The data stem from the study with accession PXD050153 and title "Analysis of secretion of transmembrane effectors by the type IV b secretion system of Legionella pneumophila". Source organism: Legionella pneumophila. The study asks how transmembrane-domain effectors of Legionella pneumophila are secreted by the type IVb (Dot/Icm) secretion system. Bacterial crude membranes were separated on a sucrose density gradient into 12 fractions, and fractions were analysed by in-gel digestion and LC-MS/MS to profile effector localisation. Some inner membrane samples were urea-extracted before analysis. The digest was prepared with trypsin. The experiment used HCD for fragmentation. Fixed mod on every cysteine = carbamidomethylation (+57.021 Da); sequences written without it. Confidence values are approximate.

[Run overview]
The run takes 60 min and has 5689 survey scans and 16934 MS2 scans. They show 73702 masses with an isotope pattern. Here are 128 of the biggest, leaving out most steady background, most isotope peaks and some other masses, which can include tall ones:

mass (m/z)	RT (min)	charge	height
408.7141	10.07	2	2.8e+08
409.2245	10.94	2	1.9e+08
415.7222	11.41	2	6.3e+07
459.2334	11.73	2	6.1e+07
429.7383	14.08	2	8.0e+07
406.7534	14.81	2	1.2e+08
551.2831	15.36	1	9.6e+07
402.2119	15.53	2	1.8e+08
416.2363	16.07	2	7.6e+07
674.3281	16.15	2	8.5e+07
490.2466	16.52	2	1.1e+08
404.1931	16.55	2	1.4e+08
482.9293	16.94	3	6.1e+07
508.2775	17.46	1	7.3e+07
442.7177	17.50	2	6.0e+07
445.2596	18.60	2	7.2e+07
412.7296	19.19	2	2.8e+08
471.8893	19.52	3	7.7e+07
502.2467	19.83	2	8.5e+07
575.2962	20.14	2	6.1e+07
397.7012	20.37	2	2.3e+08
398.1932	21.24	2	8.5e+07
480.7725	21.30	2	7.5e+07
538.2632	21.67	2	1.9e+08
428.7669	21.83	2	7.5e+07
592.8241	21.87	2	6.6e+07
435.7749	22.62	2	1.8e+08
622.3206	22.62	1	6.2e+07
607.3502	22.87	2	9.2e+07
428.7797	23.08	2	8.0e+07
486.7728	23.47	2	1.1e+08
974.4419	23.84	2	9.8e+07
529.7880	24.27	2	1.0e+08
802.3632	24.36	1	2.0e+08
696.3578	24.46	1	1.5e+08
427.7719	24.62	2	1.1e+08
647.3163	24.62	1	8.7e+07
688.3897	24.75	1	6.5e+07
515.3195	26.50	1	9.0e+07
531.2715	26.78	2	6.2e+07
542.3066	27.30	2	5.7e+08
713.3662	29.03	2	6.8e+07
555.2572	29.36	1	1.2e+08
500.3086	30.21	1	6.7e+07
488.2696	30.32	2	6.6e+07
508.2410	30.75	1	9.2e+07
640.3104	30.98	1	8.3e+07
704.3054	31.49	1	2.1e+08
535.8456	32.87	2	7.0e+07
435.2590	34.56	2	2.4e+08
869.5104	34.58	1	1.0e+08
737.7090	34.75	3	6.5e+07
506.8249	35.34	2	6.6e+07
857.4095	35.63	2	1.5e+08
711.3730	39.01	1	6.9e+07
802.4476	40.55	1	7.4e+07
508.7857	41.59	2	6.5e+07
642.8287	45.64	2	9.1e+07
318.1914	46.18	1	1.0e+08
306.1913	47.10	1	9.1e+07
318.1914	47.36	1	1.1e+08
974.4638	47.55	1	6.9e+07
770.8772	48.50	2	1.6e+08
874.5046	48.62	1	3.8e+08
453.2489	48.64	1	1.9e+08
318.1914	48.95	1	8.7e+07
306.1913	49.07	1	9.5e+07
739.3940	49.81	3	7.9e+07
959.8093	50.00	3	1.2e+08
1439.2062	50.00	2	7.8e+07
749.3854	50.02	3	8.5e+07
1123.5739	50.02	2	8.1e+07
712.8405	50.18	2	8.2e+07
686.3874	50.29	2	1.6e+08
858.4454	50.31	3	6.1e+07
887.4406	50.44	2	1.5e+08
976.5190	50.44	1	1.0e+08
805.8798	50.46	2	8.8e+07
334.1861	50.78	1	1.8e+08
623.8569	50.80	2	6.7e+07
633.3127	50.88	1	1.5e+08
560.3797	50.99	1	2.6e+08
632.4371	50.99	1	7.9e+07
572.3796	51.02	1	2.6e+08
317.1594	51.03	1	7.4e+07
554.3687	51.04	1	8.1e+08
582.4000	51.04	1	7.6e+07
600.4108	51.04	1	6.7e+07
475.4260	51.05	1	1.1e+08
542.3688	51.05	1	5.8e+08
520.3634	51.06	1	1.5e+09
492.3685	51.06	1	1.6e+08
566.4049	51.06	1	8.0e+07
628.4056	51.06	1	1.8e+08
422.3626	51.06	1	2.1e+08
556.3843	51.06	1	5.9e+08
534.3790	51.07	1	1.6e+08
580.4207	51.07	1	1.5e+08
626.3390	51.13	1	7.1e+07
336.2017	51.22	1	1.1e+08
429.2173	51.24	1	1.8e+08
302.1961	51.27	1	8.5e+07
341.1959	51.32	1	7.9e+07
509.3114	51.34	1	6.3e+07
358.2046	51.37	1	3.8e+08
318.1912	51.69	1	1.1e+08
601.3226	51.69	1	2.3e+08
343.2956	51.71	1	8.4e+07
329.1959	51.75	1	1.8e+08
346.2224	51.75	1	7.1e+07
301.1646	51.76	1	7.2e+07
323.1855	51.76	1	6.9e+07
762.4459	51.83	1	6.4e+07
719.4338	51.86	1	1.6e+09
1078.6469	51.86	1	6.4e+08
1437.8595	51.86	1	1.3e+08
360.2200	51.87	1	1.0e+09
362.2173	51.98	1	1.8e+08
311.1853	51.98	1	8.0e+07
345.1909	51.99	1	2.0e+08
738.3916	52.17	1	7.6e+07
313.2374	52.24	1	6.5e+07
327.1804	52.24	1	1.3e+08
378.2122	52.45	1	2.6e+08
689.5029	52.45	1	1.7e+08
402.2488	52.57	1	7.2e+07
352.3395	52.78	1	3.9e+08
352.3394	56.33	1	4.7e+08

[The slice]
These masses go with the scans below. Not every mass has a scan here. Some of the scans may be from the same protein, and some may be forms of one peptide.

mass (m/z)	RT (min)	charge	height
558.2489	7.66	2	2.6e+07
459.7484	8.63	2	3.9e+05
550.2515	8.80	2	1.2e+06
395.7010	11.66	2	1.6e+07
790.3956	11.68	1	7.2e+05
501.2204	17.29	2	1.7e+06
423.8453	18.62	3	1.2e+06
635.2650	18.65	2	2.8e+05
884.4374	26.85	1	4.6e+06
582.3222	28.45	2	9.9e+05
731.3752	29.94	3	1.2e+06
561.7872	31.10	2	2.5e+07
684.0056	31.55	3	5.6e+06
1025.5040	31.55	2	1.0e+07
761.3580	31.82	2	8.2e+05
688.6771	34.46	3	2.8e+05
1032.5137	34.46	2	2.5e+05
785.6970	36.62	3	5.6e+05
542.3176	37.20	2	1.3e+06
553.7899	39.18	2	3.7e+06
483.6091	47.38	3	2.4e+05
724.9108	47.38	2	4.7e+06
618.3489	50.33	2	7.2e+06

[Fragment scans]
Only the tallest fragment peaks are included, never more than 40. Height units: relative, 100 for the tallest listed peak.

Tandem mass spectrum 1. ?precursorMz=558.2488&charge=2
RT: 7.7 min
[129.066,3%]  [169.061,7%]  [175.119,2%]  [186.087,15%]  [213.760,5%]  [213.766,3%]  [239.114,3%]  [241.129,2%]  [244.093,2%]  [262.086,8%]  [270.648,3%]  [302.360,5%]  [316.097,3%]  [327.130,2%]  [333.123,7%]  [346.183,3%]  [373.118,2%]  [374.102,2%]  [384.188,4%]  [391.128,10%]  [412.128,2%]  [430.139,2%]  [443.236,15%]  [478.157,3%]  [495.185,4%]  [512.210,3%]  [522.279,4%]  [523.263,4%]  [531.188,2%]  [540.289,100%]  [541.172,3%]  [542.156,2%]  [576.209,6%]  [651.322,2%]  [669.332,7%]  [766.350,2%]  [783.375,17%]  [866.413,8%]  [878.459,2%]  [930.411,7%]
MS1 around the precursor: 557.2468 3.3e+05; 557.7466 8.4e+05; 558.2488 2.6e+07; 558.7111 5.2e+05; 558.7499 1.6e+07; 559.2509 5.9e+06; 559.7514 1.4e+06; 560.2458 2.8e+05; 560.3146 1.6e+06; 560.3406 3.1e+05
Matched peaks: 175.119 is y1 +R, 346.183 is y3 +GN, 443.236 is y4 +P, 540.289 is y5 +P, 270.648 is y5^2, 669.332 is y6 +E, 783.375 is y7 +N, 930.411 is y8 +M[Oxidation], 186.087 is b2 +GQ, 333.123 is b3 +M[Oxidation], 576.209 is b5 +NE, 523.263 is y5-NH3, 651.322 is y6-H2O, 766.350 is y7-NH3, 866.413 is y8-CH4SO, 169.061 is b2-NH3, 316.097 is b3-NH3, 430.139 is b4-NH3, 512.210 is b5-CH4SO, 244.093 is internal NE, 262.086 is internal M[Oxidation]N, 373.118 is internal M[Oxidation]NE-H2O, 391.128 is internal M[Oxidation]NE
What it could be:
1) GQM[Oxidation]NEPPGNR (very high, 99%)
Source protein: ATP synthase subunit beta (atpD, Q5ZRA1)

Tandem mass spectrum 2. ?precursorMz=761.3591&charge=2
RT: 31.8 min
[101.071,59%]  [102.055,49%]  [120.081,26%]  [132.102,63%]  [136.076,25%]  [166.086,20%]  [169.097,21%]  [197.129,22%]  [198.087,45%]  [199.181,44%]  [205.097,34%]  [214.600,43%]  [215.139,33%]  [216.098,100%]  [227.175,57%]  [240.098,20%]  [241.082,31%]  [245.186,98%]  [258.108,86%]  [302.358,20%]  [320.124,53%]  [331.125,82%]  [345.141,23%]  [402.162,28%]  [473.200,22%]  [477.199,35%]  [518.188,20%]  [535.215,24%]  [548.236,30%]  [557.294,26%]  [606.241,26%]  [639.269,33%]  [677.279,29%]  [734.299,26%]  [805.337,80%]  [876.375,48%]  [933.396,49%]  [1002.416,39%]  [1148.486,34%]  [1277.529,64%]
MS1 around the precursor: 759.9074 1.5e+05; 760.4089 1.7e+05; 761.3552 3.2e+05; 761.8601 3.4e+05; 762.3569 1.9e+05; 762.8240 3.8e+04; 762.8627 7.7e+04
Matched peaks: 132.102 is y1 +L, 245.186 is y2 +L, 169.097 is b2 +AP, 548.236 is b5 +SYE, 677.279 is b6 +E, 805.337 is b7 +Q, 876.375 is b8 +A, 933.396 is b9 +G, 1148.486 is b11 +SQ, 1277.529 is b12 +E, 227.175 is y2-H2O, 1002.416 is b10-H2O, 198.087 is internal AGS-H2O, 216.098 is internal AGS, 345.141 is internal SQE, 402.162 is internal GSQE, 477.199 is internal PSYE, 606.241 is internal PSYEE, 734.299 is internal PSYEEQ, 101.071 is imm(Q), 102.055 is imm(E), 136.076 is imm(Y)
What it could be:
1) APSYEEQAGSQELL (very high, 99%)
Source protein: ATP synthase subunit beta (atpD, Q5ZRA1)

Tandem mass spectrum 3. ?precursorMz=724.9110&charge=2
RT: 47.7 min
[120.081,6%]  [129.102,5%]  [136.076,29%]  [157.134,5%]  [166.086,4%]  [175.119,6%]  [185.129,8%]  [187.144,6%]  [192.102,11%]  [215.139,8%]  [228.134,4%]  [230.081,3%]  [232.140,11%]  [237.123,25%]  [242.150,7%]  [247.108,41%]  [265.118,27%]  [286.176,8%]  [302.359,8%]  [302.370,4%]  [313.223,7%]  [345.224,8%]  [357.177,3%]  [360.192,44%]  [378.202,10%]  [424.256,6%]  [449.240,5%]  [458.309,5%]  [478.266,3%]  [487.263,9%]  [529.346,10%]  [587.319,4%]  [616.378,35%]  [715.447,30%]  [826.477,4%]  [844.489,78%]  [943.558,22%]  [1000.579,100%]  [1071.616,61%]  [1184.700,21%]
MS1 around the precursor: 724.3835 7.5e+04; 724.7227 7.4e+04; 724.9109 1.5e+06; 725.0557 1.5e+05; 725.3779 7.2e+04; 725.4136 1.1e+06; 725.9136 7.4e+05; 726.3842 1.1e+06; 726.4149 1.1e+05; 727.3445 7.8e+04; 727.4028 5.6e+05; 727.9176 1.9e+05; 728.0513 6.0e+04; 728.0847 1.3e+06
Matched peaks: 175.119 is y1 +R, 232.140 is y2 +G, 345.224 is y3 +L, 458.309 is y4 +L, 529.346 is y5 +A, 616.378 is y6 +S, 715.447 is y7 +V, 844.489 is y8 +E, 943.558 is y9 +V, 1000.579 is y10 +G, 1071.616 is y11 +A, 1184.700 is y12 +L, 265.118 is b2 +YT, 378.202 is b3 +L, 449.240 is b4 +A, 826.477 is y8-H2O, 247.108 is b2-H2O, 360.192 is b3-H2O, 587.319 is b6-H2O, 237.123 is a2, 157.134 is internal LA-CO, 185.129 is internal LA, 187.144 is internal TL-CO, 215.139 is internal TL, 228.134 is internal AGV, 242.150 is internal LAG, 286.176 is internal TLA, 357.177 is internal AGVE, 136.076 is imm(Y)
What it could be:
1) YTLAGVEVSALLGR (very high, 99%)
Source protein: ATP synthase subunit beta (atpD, Q5ZRA1)

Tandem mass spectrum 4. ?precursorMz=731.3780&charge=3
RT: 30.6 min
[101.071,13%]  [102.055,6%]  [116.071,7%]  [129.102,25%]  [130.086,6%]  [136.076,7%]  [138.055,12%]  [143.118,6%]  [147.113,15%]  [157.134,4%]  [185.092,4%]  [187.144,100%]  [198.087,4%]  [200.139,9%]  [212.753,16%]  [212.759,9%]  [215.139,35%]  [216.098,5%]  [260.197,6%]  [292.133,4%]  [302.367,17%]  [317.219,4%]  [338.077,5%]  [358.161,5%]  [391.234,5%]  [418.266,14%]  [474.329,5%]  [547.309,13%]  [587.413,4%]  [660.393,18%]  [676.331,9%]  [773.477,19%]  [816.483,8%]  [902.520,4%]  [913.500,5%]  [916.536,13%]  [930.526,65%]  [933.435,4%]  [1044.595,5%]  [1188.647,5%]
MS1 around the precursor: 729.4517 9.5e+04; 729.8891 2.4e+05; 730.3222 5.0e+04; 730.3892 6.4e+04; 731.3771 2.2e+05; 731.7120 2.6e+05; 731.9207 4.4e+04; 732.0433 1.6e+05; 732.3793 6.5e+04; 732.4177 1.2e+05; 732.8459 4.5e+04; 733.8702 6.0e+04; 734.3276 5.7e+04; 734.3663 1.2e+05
Matched peaks: 147.113 is y1 +K, 260.197 is y2 +I, 317.219 is y3 +G, 418.266 is y4 +T, 547.309 is y5 +E, 660.393 is y6 +L, 773.477 is y7 +L, 916.536 is y8 +E[Methyl], 1044.595 is y9 +Q, 1188.647 is y11 +GS, 200.139 is b2 +KA, 676.331 is b6, 933.435 is b8 +EQ, 129.102 is y1-H2O, 130.086 is y1-NH3, 198.087 is internal AGS-H2O, 216.098 is internal AGS, 101.071 is imm(Q), 102.055 is imm(E), 136.076 is imm(Y)
What it could be:
1) KAPSYEEQAGSQE[Methyl]LLETGIK (high, 90%)
Source protein: ATP synthase subunit beta (atpD, Q5ZRA1)

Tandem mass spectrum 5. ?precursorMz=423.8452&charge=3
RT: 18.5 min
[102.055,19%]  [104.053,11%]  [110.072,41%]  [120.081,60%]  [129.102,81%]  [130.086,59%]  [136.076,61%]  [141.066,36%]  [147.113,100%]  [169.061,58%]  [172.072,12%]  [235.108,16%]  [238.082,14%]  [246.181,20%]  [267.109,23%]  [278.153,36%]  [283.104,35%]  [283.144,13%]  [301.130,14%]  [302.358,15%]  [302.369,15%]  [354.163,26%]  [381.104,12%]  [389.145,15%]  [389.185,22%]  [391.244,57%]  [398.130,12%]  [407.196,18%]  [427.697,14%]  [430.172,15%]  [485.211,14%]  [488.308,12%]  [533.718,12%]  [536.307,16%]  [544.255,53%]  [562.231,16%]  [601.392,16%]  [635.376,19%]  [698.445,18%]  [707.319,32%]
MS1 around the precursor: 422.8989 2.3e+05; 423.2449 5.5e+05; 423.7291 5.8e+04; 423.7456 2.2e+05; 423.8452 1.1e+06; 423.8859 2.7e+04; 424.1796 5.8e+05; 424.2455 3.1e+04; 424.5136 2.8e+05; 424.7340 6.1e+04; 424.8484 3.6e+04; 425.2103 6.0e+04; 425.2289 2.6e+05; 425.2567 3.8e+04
Matched peaks: 147.113 is y1 +K, 278.153 is y2 +M, 407.196 is y3 +E, 544.255 is y4 +H, 707.319 is y5 +Y, 354.163 is y5^2, 427.697 is y6^2 +F, 485.211 is y7^2 +D, 129.102 is y1-H2O, 130.086 is y1-NH3, 389.185 is y3-H2O, 533.718 is y8-NH3^2, 562.231 is y9-NH3^2, 169.061 is b2-H2O, 283.104 is b3-H2O, 398.130 is b4-H2O, 102.055 is a1, 172.072 is internal GN, 267.109 is internal HE, 301.130 is internal YH, 430.172 is internal YHE, 104.053 is imm(M), 110.072 is imm(H), 120.081 is imm(F), 136.076 is imm(Y)
What it could be:
1) EGNDFYHEMK (very high, 99%)
Source protein: ATP synthase subunit beta (atpD, Q5ZRA1)

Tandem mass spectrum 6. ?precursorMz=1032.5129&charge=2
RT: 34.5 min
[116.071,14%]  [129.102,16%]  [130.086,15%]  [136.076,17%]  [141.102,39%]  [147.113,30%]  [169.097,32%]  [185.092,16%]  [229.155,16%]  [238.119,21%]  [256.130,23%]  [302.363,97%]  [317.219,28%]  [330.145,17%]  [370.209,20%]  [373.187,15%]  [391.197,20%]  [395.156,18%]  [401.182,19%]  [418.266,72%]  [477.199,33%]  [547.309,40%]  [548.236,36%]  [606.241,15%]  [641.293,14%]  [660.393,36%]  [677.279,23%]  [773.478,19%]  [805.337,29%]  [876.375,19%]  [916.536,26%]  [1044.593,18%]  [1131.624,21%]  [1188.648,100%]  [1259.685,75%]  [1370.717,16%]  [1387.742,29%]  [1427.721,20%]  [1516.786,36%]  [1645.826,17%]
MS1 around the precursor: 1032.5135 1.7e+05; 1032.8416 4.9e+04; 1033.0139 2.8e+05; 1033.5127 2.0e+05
Against scan 4, the neutral mass is about 128.10 Da lighter. Recurring here: scan 4's y3, y4, y5, y6, y7, y8, y9 and y11. Shifted by that mass: that scan's b6 to 548.236 (b5 here), b8 to 805.337 (b7 here).
Matched peaks: 147.113 is y1 +K, 317.219 is y3 +GI, 418.266 is y4 +T, 547.309 is y5 +E, 660.393 is y6 +L, 773.478 is y7 +L, 916.536 is y8 +E[Methyl], 1044.593 is y9 +Q, 1131.624 is y10 +S, 1188.648 is y11 +G, 1259.685 is y12 +A, 1387.742 is y13 +Q, 1516.786 is y14 +E, 1645.826 is y15 +E, 169.097 is b2 +AP, 256.130 is b3 +S, 548.236 is b5 +YE, 677.279 is b6 +E, 805.337 is b7 +Q, 876.375 is b8 +A, 129.102 is y1-H2O, 130.086 is y1-NH3, 1370.717 is y13-NH3, 238.119 is b3-H2O, 401.182 is b4-H2O, 141.102 is a2, 185.092 is internal PS, 477.199 is internal PSYE, 606.241 is internal PSYEE, 136.076 is imm(Y)
What it could be:
1) APSYEEQAGSQE[Methyl]LLETGIK (high, 90%)
Source protein: ATP synthase subunit beta (atpD, Q5ZRA1)

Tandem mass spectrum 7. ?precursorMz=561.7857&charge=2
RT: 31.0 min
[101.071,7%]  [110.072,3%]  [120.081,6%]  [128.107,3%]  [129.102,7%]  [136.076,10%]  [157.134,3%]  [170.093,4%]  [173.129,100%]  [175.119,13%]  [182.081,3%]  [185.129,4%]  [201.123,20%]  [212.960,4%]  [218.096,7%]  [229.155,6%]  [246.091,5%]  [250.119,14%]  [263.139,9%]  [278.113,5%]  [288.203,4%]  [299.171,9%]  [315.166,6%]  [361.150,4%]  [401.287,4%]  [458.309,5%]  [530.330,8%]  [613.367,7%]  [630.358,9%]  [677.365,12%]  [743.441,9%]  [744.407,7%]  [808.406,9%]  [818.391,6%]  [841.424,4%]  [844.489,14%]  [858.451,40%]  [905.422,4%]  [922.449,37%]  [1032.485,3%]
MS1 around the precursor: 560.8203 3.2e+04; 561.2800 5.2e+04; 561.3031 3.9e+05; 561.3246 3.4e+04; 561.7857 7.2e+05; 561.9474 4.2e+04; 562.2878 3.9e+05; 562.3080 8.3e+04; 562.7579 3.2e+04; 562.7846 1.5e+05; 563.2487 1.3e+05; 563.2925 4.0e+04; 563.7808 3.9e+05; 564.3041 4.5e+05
Matched peaks: 175.119 is y1 +R, 288.203 is y2 +I, 401.287 is y3 +L, 530.330 is y4 +E, 677.365 is y5 +M[Oxidation], 808.406 is y6 +M, 922.449 is y7 +N, 201.123 is b2 +TV, 315.166 is b3 +N, 613.367 is y5-CH4SO, 744.407 is y6-CH4SO, 858.451 is y7-CH4SO, 905.422 is y7-NH3, 173.129 is a2, 218.096 is internal NM-CO, 246.091 is internal NM
What it could be:
1) TVNMM[Oxidation]ELIR (very high, 98%)
Source protein: ATP synthase subunit beta (atpD, Q5ZRA1)

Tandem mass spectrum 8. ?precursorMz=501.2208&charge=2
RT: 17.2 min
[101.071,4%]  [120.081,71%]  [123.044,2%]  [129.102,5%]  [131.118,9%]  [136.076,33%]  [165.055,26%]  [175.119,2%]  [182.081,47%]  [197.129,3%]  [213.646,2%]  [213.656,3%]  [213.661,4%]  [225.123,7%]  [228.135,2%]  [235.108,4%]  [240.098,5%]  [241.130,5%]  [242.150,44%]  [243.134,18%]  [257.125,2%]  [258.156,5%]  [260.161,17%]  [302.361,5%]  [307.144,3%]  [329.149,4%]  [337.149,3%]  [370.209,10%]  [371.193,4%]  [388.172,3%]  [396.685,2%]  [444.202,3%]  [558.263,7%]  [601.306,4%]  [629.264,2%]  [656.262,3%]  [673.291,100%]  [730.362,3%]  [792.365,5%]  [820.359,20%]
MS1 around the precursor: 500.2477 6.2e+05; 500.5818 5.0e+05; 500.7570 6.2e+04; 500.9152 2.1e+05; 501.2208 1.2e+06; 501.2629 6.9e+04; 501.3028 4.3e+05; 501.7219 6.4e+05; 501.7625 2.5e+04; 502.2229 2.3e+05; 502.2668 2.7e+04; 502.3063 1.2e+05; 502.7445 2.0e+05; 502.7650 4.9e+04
Matched peaks: 182.081 is y1 +Y, 329.149 is y2 +F, 258.156 is b2 +TR, 558.263 is b5 +EGN, 673.291 is b6 +D, 337.149 is b6^2, 820.359 is b7 +F, 241.130 is b2-NH3, 656.262 is b6-NH3, 792.365 is a7, 120.081 is imm(F), 136.076 is imm(Y)
What it could be:
1) TREGNDFY (high, 95%)
Source protein: ATP synthase subunit beta (atpD, Q5ZRA1)

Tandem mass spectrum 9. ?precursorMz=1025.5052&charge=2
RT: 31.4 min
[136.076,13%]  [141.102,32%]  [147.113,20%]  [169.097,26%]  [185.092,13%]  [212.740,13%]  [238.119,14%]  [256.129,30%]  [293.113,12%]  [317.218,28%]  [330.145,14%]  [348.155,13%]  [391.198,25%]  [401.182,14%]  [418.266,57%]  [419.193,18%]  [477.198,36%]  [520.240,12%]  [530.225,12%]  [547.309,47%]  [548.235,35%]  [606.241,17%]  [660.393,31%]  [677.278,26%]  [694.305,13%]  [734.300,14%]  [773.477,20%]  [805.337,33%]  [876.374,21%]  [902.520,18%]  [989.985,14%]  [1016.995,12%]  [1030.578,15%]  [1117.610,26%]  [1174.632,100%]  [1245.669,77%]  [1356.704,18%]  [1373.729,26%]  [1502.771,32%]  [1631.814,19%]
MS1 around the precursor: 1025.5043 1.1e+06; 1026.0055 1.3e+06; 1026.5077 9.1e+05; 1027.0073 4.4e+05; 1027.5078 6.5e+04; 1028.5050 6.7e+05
Relative to scan 6, this peptide measures about 14.02 Da lighter. The peaks in common include that scan's b7, b8, y1, y3, y4, y5, y6 and y7. Shifted by that mass: scan 6's y8 to 902.520, y9 to 1030.578, y10 to 1117.610, y11 to 1174.632, y12 to 1245.669.
Matched peaks: 147.113 is y1 +K, 317.218 is y3 +GI, 418.266 is y4 +T, 547.309 is y5 +E, 660.393 is y6 +L, 773.477 is y7 +L, 902.520 is y8 +E, 1030.578 is y9 +Q, 1117.610 is y10 +S, 1174.632 is y11 +G, 1245.669 is y12 +A, 1373.729 is y13 +Q, 1502.771 is y14 +E, 1631.814 is y15 +E, 989.985 is y18^2 +PSY, 169.097 is b2 +AP, 256.129 is b3 +S, 419.193 is b4 +Y, 548.235 is b5 +E, 677.278 is b6 +E, 805.337 is b7 +Q, 876.374 is b8 +A, 1356.704 is y13-NH3, 238.119 is b3-H2O, 401.182 is b4-H2O, 530.225 is b5-H2O, 141.102 is a2, 391.198 is a4, 520.240 is a5, 1016.995 is prec-NH3^2, 185.092 is internal PS, 293.113 is internal YE, 330.145 is internal PSY-H2O, 348.155 is internal PSY, 477.198 is internal PSYE, 606.241 is internal PSYEE, 734.300 is internal PSYEEQ, 136.076 is imm(Y)
What it could be:
1) APSYEEQAGSQELLETGIK (very high, 99%)
Source protein: ATP synthase subunit beta (atpD, Q5ZRA1)

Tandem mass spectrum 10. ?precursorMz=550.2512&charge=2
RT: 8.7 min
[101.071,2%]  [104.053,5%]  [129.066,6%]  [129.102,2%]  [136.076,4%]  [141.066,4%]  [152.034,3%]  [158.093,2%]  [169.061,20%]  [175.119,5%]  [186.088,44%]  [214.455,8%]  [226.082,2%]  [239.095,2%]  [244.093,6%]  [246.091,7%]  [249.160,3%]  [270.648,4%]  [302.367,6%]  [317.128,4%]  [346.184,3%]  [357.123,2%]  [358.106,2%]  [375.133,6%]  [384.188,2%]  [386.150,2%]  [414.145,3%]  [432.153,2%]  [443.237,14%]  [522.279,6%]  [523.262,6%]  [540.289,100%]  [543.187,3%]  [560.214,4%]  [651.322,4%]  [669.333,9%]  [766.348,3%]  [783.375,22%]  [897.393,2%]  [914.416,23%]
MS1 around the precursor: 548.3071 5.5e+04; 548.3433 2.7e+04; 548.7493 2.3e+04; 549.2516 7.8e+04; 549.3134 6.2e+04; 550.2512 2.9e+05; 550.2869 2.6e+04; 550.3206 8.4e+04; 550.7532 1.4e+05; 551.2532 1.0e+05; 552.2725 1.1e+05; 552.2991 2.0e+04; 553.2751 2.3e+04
Relative to scan 1, the neutral mass is about 16.00 Da lighter. Shared peaks include that scan's b2, y1, y3, y4, y5, y5^2, y6 and y7. Shifted by that mass: that scan's b3 to 317.128, b5 to 560.214, y8 to 914.416.
Matched peaks: 175.119 is y1 +R, 346.184 is y3 +GN, 443.237 is y4 +P, 540.289 is y5 +P, 270.648 is y5^2, 669.333 is y6 +E, 783.375 is y7 +N, 914.416 is y8 +M, 186.088 is b2 +GQ, 317.128 is b3 +M, 560.214 is b5 +NE, 523.262 is y5-NH3, 651.322 is y6-H2O, 766.348 is y7-NH3, 897.393 is y8-NH3, 169.061 is b2-NH3, 414.145 is b4-NH3, 543.187 is b5-NH3, 158.093 is a2, 226.082 is internal NE-H2O, 244.093 is internal NE, 246.091 is internal MN, 357.123 is internal MNE-H2O, 375.133 is internal MNE, 101.071 is imm(Q), 104.053 is imm(M)
What it could be:
1) GQMNEPPGNR (very high, 99%)
Source protein: ATP synthase subunit beta (atpD, Q5ZRA1)

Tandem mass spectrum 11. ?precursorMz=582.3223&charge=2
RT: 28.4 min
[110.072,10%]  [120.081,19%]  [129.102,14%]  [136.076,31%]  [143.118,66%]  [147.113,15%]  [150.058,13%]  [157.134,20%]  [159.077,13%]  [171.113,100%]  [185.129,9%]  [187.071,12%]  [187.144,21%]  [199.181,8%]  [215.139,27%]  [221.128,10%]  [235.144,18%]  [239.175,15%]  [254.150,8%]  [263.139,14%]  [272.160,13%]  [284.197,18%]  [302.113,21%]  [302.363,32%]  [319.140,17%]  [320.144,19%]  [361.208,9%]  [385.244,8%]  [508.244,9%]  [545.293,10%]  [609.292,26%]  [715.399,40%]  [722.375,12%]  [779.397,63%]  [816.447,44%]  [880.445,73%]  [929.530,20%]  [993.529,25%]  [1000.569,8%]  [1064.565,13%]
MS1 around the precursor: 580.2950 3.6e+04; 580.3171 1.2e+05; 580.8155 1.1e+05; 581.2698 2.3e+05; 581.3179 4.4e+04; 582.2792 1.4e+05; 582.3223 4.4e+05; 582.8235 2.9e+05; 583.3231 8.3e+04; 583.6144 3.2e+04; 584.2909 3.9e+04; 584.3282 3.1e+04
Matched peaks: 147.113 is y1 +K, 361.208 is y3 +AE[Methyl], 508.244 is y4 +M[Oxidation], 609.292 is y5 +T, 722.375 is y6 +L, 779.397 is y7 +G, 880.445 is y8 +T, 993.529 is y9 +L, 1064.565 is y10 +A, 171.113 is b2 +VA, 284.197 is b3 +L, 385.244 is b4 +T, 129.102 is y1-H2O, 272.160 is y2-H2O, 545.293 is y5-CH4SO, 715.399 is y7-CH4SO, 816.447 is y8-CH4SO, 929.530 is y9-CH4SO, 1000.569 is y10-CH4SO, 143.118 is a2, 157.134 is internal AL-CO, 159.077 is internal TG, 185.129 is internal AL, 187.144 is internal LT-CO, 215.139 is internal LT
What it could be:
1) VALTGLTM[Oxidation]AE[Methyl]K (high, 90%)
Source protein: ATP synthase subunit beta (atpD, Q5ZRA1)

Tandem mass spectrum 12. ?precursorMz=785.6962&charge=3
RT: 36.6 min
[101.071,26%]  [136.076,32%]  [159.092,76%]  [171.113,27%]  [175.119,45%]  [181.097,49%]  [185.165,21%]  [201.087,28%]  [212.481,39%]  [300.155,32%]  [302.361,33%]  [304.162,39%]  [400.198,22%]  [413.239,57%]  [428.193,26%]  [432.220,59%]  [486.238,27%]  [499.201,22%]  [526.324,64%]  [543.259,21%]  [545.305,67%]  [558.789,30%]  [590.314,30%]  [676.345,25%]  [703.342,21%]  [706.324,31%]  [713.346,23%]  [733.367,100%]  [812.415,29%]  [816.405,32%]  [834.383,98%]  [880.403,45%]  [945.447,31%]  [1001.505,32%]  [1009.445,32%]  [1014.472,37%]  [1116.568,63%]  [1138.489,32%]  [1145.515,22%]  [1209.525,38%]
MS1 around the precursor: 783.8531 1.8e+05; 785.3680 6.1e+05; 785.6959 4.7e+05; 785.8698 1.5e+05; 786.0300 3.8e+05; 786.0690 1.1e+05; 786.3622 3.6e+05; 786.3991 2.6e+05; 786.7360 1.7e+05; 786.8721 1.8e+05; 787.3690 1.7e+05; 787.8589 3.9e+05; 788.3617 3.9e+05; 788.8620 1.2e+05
Matched peaks: 175.119 is y1 +R, 304.162 is y2 +E, 432.220 is y3 +Q, 545.305 is y4 +L, 676.345 is y5 +M, 733.367 is y6 +G, 880.403 is y7 +M[Oxidation], 1009.445 is y8 +E, 1138.489 is y9 +E, 1209.525 is y10 +A, 486.238 is b5, 543.259 is b6 +G, 706.324 is b7 +Y, 834.383 is b8 +Q, 816.405 is y7-CH4SO, 945.447 is y8-CH4SO, 1014.472 is b10-H2O, 171.113 is internal AV, 201.087 is internal AE, 101.071 is imm(Q), 136.076 is imm(Y)
What it could be:
1) MPSAVGYQPTLAEEM[Oxidation]GMLQER with an M+1 precursor (high, 85%)
2) MPSAVGYQ[Deamidated]PTLAEEM[Oxidation]GMLQER (very low, 5%)
Either deamidation, or the instrument picked a heavier isotope.
Source protein: ATP synthase subunit beta (atpD, Q5ZRA1)

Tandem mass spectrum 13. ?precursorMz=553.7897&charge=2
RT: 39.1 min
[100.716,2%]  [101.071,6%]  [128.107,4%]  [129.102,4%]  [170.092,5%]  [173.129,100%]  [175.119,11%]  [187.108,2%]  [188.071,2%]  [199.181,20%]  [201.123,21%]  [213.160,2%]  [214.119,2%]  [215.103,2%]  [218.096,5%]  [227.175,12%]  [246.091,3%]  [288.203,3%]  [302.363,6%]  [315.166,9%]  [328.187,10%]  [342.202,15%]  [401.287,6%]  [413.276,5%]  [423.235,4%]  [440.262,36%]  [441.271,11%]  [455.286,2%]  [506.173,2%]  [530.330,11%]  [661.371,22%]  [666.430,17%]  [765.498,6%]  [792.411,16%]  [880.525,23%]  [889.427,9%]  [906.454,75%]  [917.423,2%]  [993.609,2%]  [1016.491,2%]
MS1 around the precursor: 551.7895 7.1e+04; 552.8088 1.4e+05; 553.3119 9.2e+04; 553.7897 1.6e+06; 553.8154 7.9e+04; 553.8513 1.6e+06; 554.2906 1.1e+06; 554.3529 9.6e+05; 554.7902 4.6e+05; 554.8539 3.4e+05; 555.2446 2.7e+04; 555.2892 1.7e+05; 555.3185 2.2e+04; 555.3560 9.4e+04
Against scan 7, the neutral mass is about 15.99 Da lighter. Shared peaks include scan 7's b2, b3, y1, y2, y3 and y4. Moved by the same mass: scan 7's y5 to 661.371, y6 to 792.411, y7 to 906.454.
Matched peaks: 175.119 is y1 +R, 288.203 is y2 +I, 401.287 is y3 +L, 530.330 is y4 +E, 661.371 is y5 +M, 792.411 is y6 +M, 906.454 is y7 +N, 201.123 is b2 +TV, 315.166 is b3 +N, 889.427 is y7-NH3, 173.129 is a2, 199.181 is internal LI-CO, 214.119 is internal VN, 218.096 is internal NM-CO, 227.175 is internal LI, 246.091 is internal NM, 506.173 is internal NMME
What it could be:
1) TVNMMELIR (very high, 99%)
Source protein: ATP synthase subunit beta (atpD, Q5ZRA1)

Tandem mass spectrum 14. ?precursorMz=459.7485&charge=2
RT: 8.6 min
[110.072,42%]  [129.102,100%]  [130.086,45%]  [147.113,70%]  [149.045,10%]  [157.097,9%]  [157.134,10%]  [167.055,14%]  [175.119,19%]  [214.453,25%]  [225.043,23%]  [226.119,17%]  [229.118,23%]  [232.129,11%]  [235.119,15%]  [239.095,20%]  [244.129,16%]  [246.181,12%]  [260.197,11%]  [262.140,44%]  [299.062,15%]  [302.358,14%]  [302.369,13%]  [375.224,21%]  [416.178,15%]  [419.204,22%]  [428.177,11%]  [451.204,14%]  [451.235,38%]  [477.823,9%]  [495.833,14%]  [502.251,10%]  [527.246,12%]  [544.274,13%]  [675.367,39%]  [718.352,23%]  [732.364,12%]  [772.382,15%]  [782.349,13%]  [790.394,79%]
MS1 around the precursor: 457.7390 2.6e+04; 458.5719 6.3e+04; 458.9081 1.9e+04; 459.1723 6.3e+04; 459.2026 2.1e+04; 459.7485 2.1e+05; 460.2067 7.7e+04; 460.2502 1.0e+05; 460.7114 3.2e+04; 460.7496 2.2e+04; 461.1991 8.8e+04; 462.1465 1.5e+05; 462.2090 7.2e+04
Matched peaks: 147.113 is y1 +K, 262.140 is y2 +D, 375.224 is y3 +L, 675.367 is y6 +SNV, 790.394 is y7 +D, 244.129 is b2 +KD, 544.274 is b5 +SNV, 772.382 is b7 +LD, 129.102 is y1-H2O, 130.086 is y1-NH3, 226.119 is b2-H2O, 428.177 is b4-NH3, 527.246 is b5-NH3, 451.235 is prec-NH3^2, 229.118 is internal LD, 416.178 is internal DSNV
What it could be:
1) KDSNVLDK (very high, 99%)
Source protein: ATP synthase subunit beta (atpD, Q5ZRA1)

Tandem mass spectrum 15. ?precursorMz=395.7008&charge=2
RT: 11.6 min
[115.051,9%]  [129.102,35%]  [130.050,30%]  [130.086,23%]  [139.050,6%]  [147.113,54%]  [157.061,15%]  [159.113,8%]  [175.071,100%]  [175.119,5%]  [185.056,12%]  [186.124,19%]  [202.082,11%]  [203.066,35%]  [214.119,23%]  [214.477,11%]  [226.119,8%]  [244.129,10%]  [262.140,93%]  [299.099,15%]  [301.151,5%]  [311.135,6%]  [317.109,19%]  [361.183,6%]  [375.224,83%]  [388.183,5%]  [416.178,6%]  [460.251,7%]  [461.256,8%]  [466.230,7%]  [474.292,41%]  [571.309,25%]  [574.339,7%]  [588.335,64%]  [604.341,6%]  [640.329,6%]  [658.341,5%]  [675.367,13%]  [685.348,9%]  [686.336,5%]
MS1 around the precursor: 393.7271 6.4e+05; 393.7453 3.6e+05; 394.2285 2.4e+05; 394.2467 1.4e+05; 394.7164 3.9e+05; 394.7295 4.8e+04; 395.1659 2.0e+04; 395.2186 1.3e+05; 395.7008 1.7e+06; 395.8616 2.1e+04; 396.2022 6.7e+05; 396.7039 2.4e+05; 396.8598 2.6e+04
Against scan 14, this peptide measures about 128.10 Da lighter. The peaks in common include that scan's y1, y2, y3 and y6. Moved by the same mass: scan 14's b5 to 416.178 (b4 here).
Matched peaks: 147.113 is y1 +K, 262.140 is y2 +D, 375.224 is y3 +L, 474.292 is y4 +V, 588.335 is y5 +N, 675.367 is y6 +S, 203.066 is b2 +DS, 317.109 is b3 +N, 416.178 is b4 +V, 129.102 is y1-H2O, 130.086 is y1-NH3, 244.129 is y2-H2O, 571.309 is y5-NH3, 658.341 is y6-NH3, 185.056 is b2-H2O, 299.099 is b3-H2O, 175.071 is a2, 388.183 is a4, 186.124 is internal NV-CO, 202.082 is internal SN, 214.119 is internal NV, 301.151 is internal SNV
What it could be:
1) DSNVLDK (very high, 99%)
Source protein: ATP synthase subunit beta (atpD, Q5ZRA1)

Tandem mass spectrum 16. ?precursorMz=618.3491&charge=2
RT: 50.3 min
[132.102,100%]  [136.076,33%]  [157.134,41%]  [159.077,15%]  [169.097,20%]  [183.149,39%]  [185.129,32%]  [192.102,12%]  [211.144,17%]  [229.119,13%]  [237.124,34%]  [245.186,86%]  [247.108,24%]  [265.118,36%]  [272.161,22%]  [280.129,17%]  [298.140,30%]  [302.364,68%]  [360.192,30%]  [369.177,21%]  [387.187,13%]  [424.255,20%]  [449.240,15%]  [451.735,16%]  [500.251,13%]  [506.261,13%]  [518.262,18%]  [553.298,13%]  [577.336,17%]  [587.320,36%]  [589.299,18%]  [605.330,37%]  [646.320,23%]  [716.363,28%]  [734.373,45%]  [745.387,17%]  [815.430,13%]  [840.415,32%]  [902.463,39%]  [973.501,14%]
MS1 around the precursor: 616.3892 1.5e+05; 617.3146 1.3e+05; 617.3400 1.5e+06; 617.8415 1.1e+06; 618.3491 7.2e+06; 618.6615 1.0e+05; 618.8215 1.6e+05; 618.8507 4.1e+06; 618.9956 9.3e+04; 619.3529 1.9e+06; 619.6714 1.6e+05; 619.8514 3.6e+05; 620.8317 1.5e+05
Relative to scan 3, this peptide measures about 213.12 Da lighter. The peaks in common include that scan's b2 and b4. Moved by the same mass: that scan's y3 to 132.102 (y1 here), y4 to 245.186 (y2 here).
Matched peaks: 132.102 is y1 +L, 245.186 is y2 +L, 265.118 is b2 +YT, 449.240 is b4 +LA, 506.261 is b5 +G, 605.330 is b6 +V, 734.373 is b7 +E, 247.108 is b2-H2O, 360.192 is b3-H2O, 587.320 is b6-H2O, 716.363 is b7-H2O, 815.430 is b8-H2O, 902.463 is b9-H2O, 973.501 is b10-H2O, 237.124 is a2, 577.336 is a6, 157.134 is internal LA-CO, 159.077 is internal SA, 185.129 is internal LA, 229.119 is internal VE, 272.161 is internal SAL, 387.187 is internal EVSA, 136.076 is imm(Y)
What it could be:
1) YTLAGVEVSALL (very high, 99%)
Source protein: ATP synthase subunit beta (atpD, Q5ZRA1)

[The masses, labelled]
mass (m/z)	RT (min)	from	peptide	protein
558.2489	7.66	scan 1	GQM[Oxidation]NEPPGNR	atpD
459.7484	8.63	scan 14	KDSNVLDK	atpD
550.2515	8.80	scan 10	GQMNEPPGNR	atpD
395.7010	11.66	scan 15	DSNVLDK	atpD
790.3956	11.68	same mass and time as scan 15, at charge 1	DSNVLDK	atpD
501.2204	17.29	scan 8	TREGNDFY	atpD
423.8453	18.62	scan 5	EGNDFYHEMK	atpD
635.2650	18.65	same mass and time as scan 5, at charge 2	EGNDFYHEMK	atpD
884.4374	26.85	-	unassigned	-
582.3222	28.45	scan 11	VALTGLTM[Oxidation]AE[Methyl]K	atpD
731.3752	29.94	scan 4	KAPSYEEQAGSQE[Methyl]LLETGIK	atpD
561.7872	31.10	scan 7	TVNMM[Oxidation]ELIR	atpD
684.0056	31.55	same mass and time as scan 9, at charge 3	APSYEEQAGSQELLETGIK	atpD
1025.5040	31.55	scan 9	APSYEEQAGSQELLETGIK	atpD
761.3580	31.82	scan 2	APSYEEQAGSQELL	atpD
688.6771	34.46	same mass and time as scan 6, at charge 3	APSYEEQAGSQE[Methyl]LLETGIK	atpD
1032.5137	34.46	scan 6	APSYEEQAGSQE[Methyl]LLETGIK	atpD
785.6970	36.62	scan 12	MPSAVGYQPTLAEEM[Oxidation]GMLQER with an M+1 precursor	atpD
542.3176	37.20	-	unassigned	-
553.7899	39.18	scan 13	TVNMMELIR	atpD
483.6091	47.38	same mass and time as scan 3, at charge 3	YTLAGVEVSALLGR	atpD
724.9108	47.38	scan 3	YTLAGVEVSALLGR	atpD
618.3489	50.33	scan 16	YTLAGVEVSALL	atpD

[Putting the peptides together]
- Scans 1, 2, 3, 4, 5, 6, 7, 8, 9, 10, 11, 12, 13, 14, 15 and 16: 13 peptides of ATP synthase subunit beta (atpD, Q5ZRA1). These scans cover residues 111-130, 155-163, 182-200, 206-215, 218-228 and 246-280 of its 458 residues.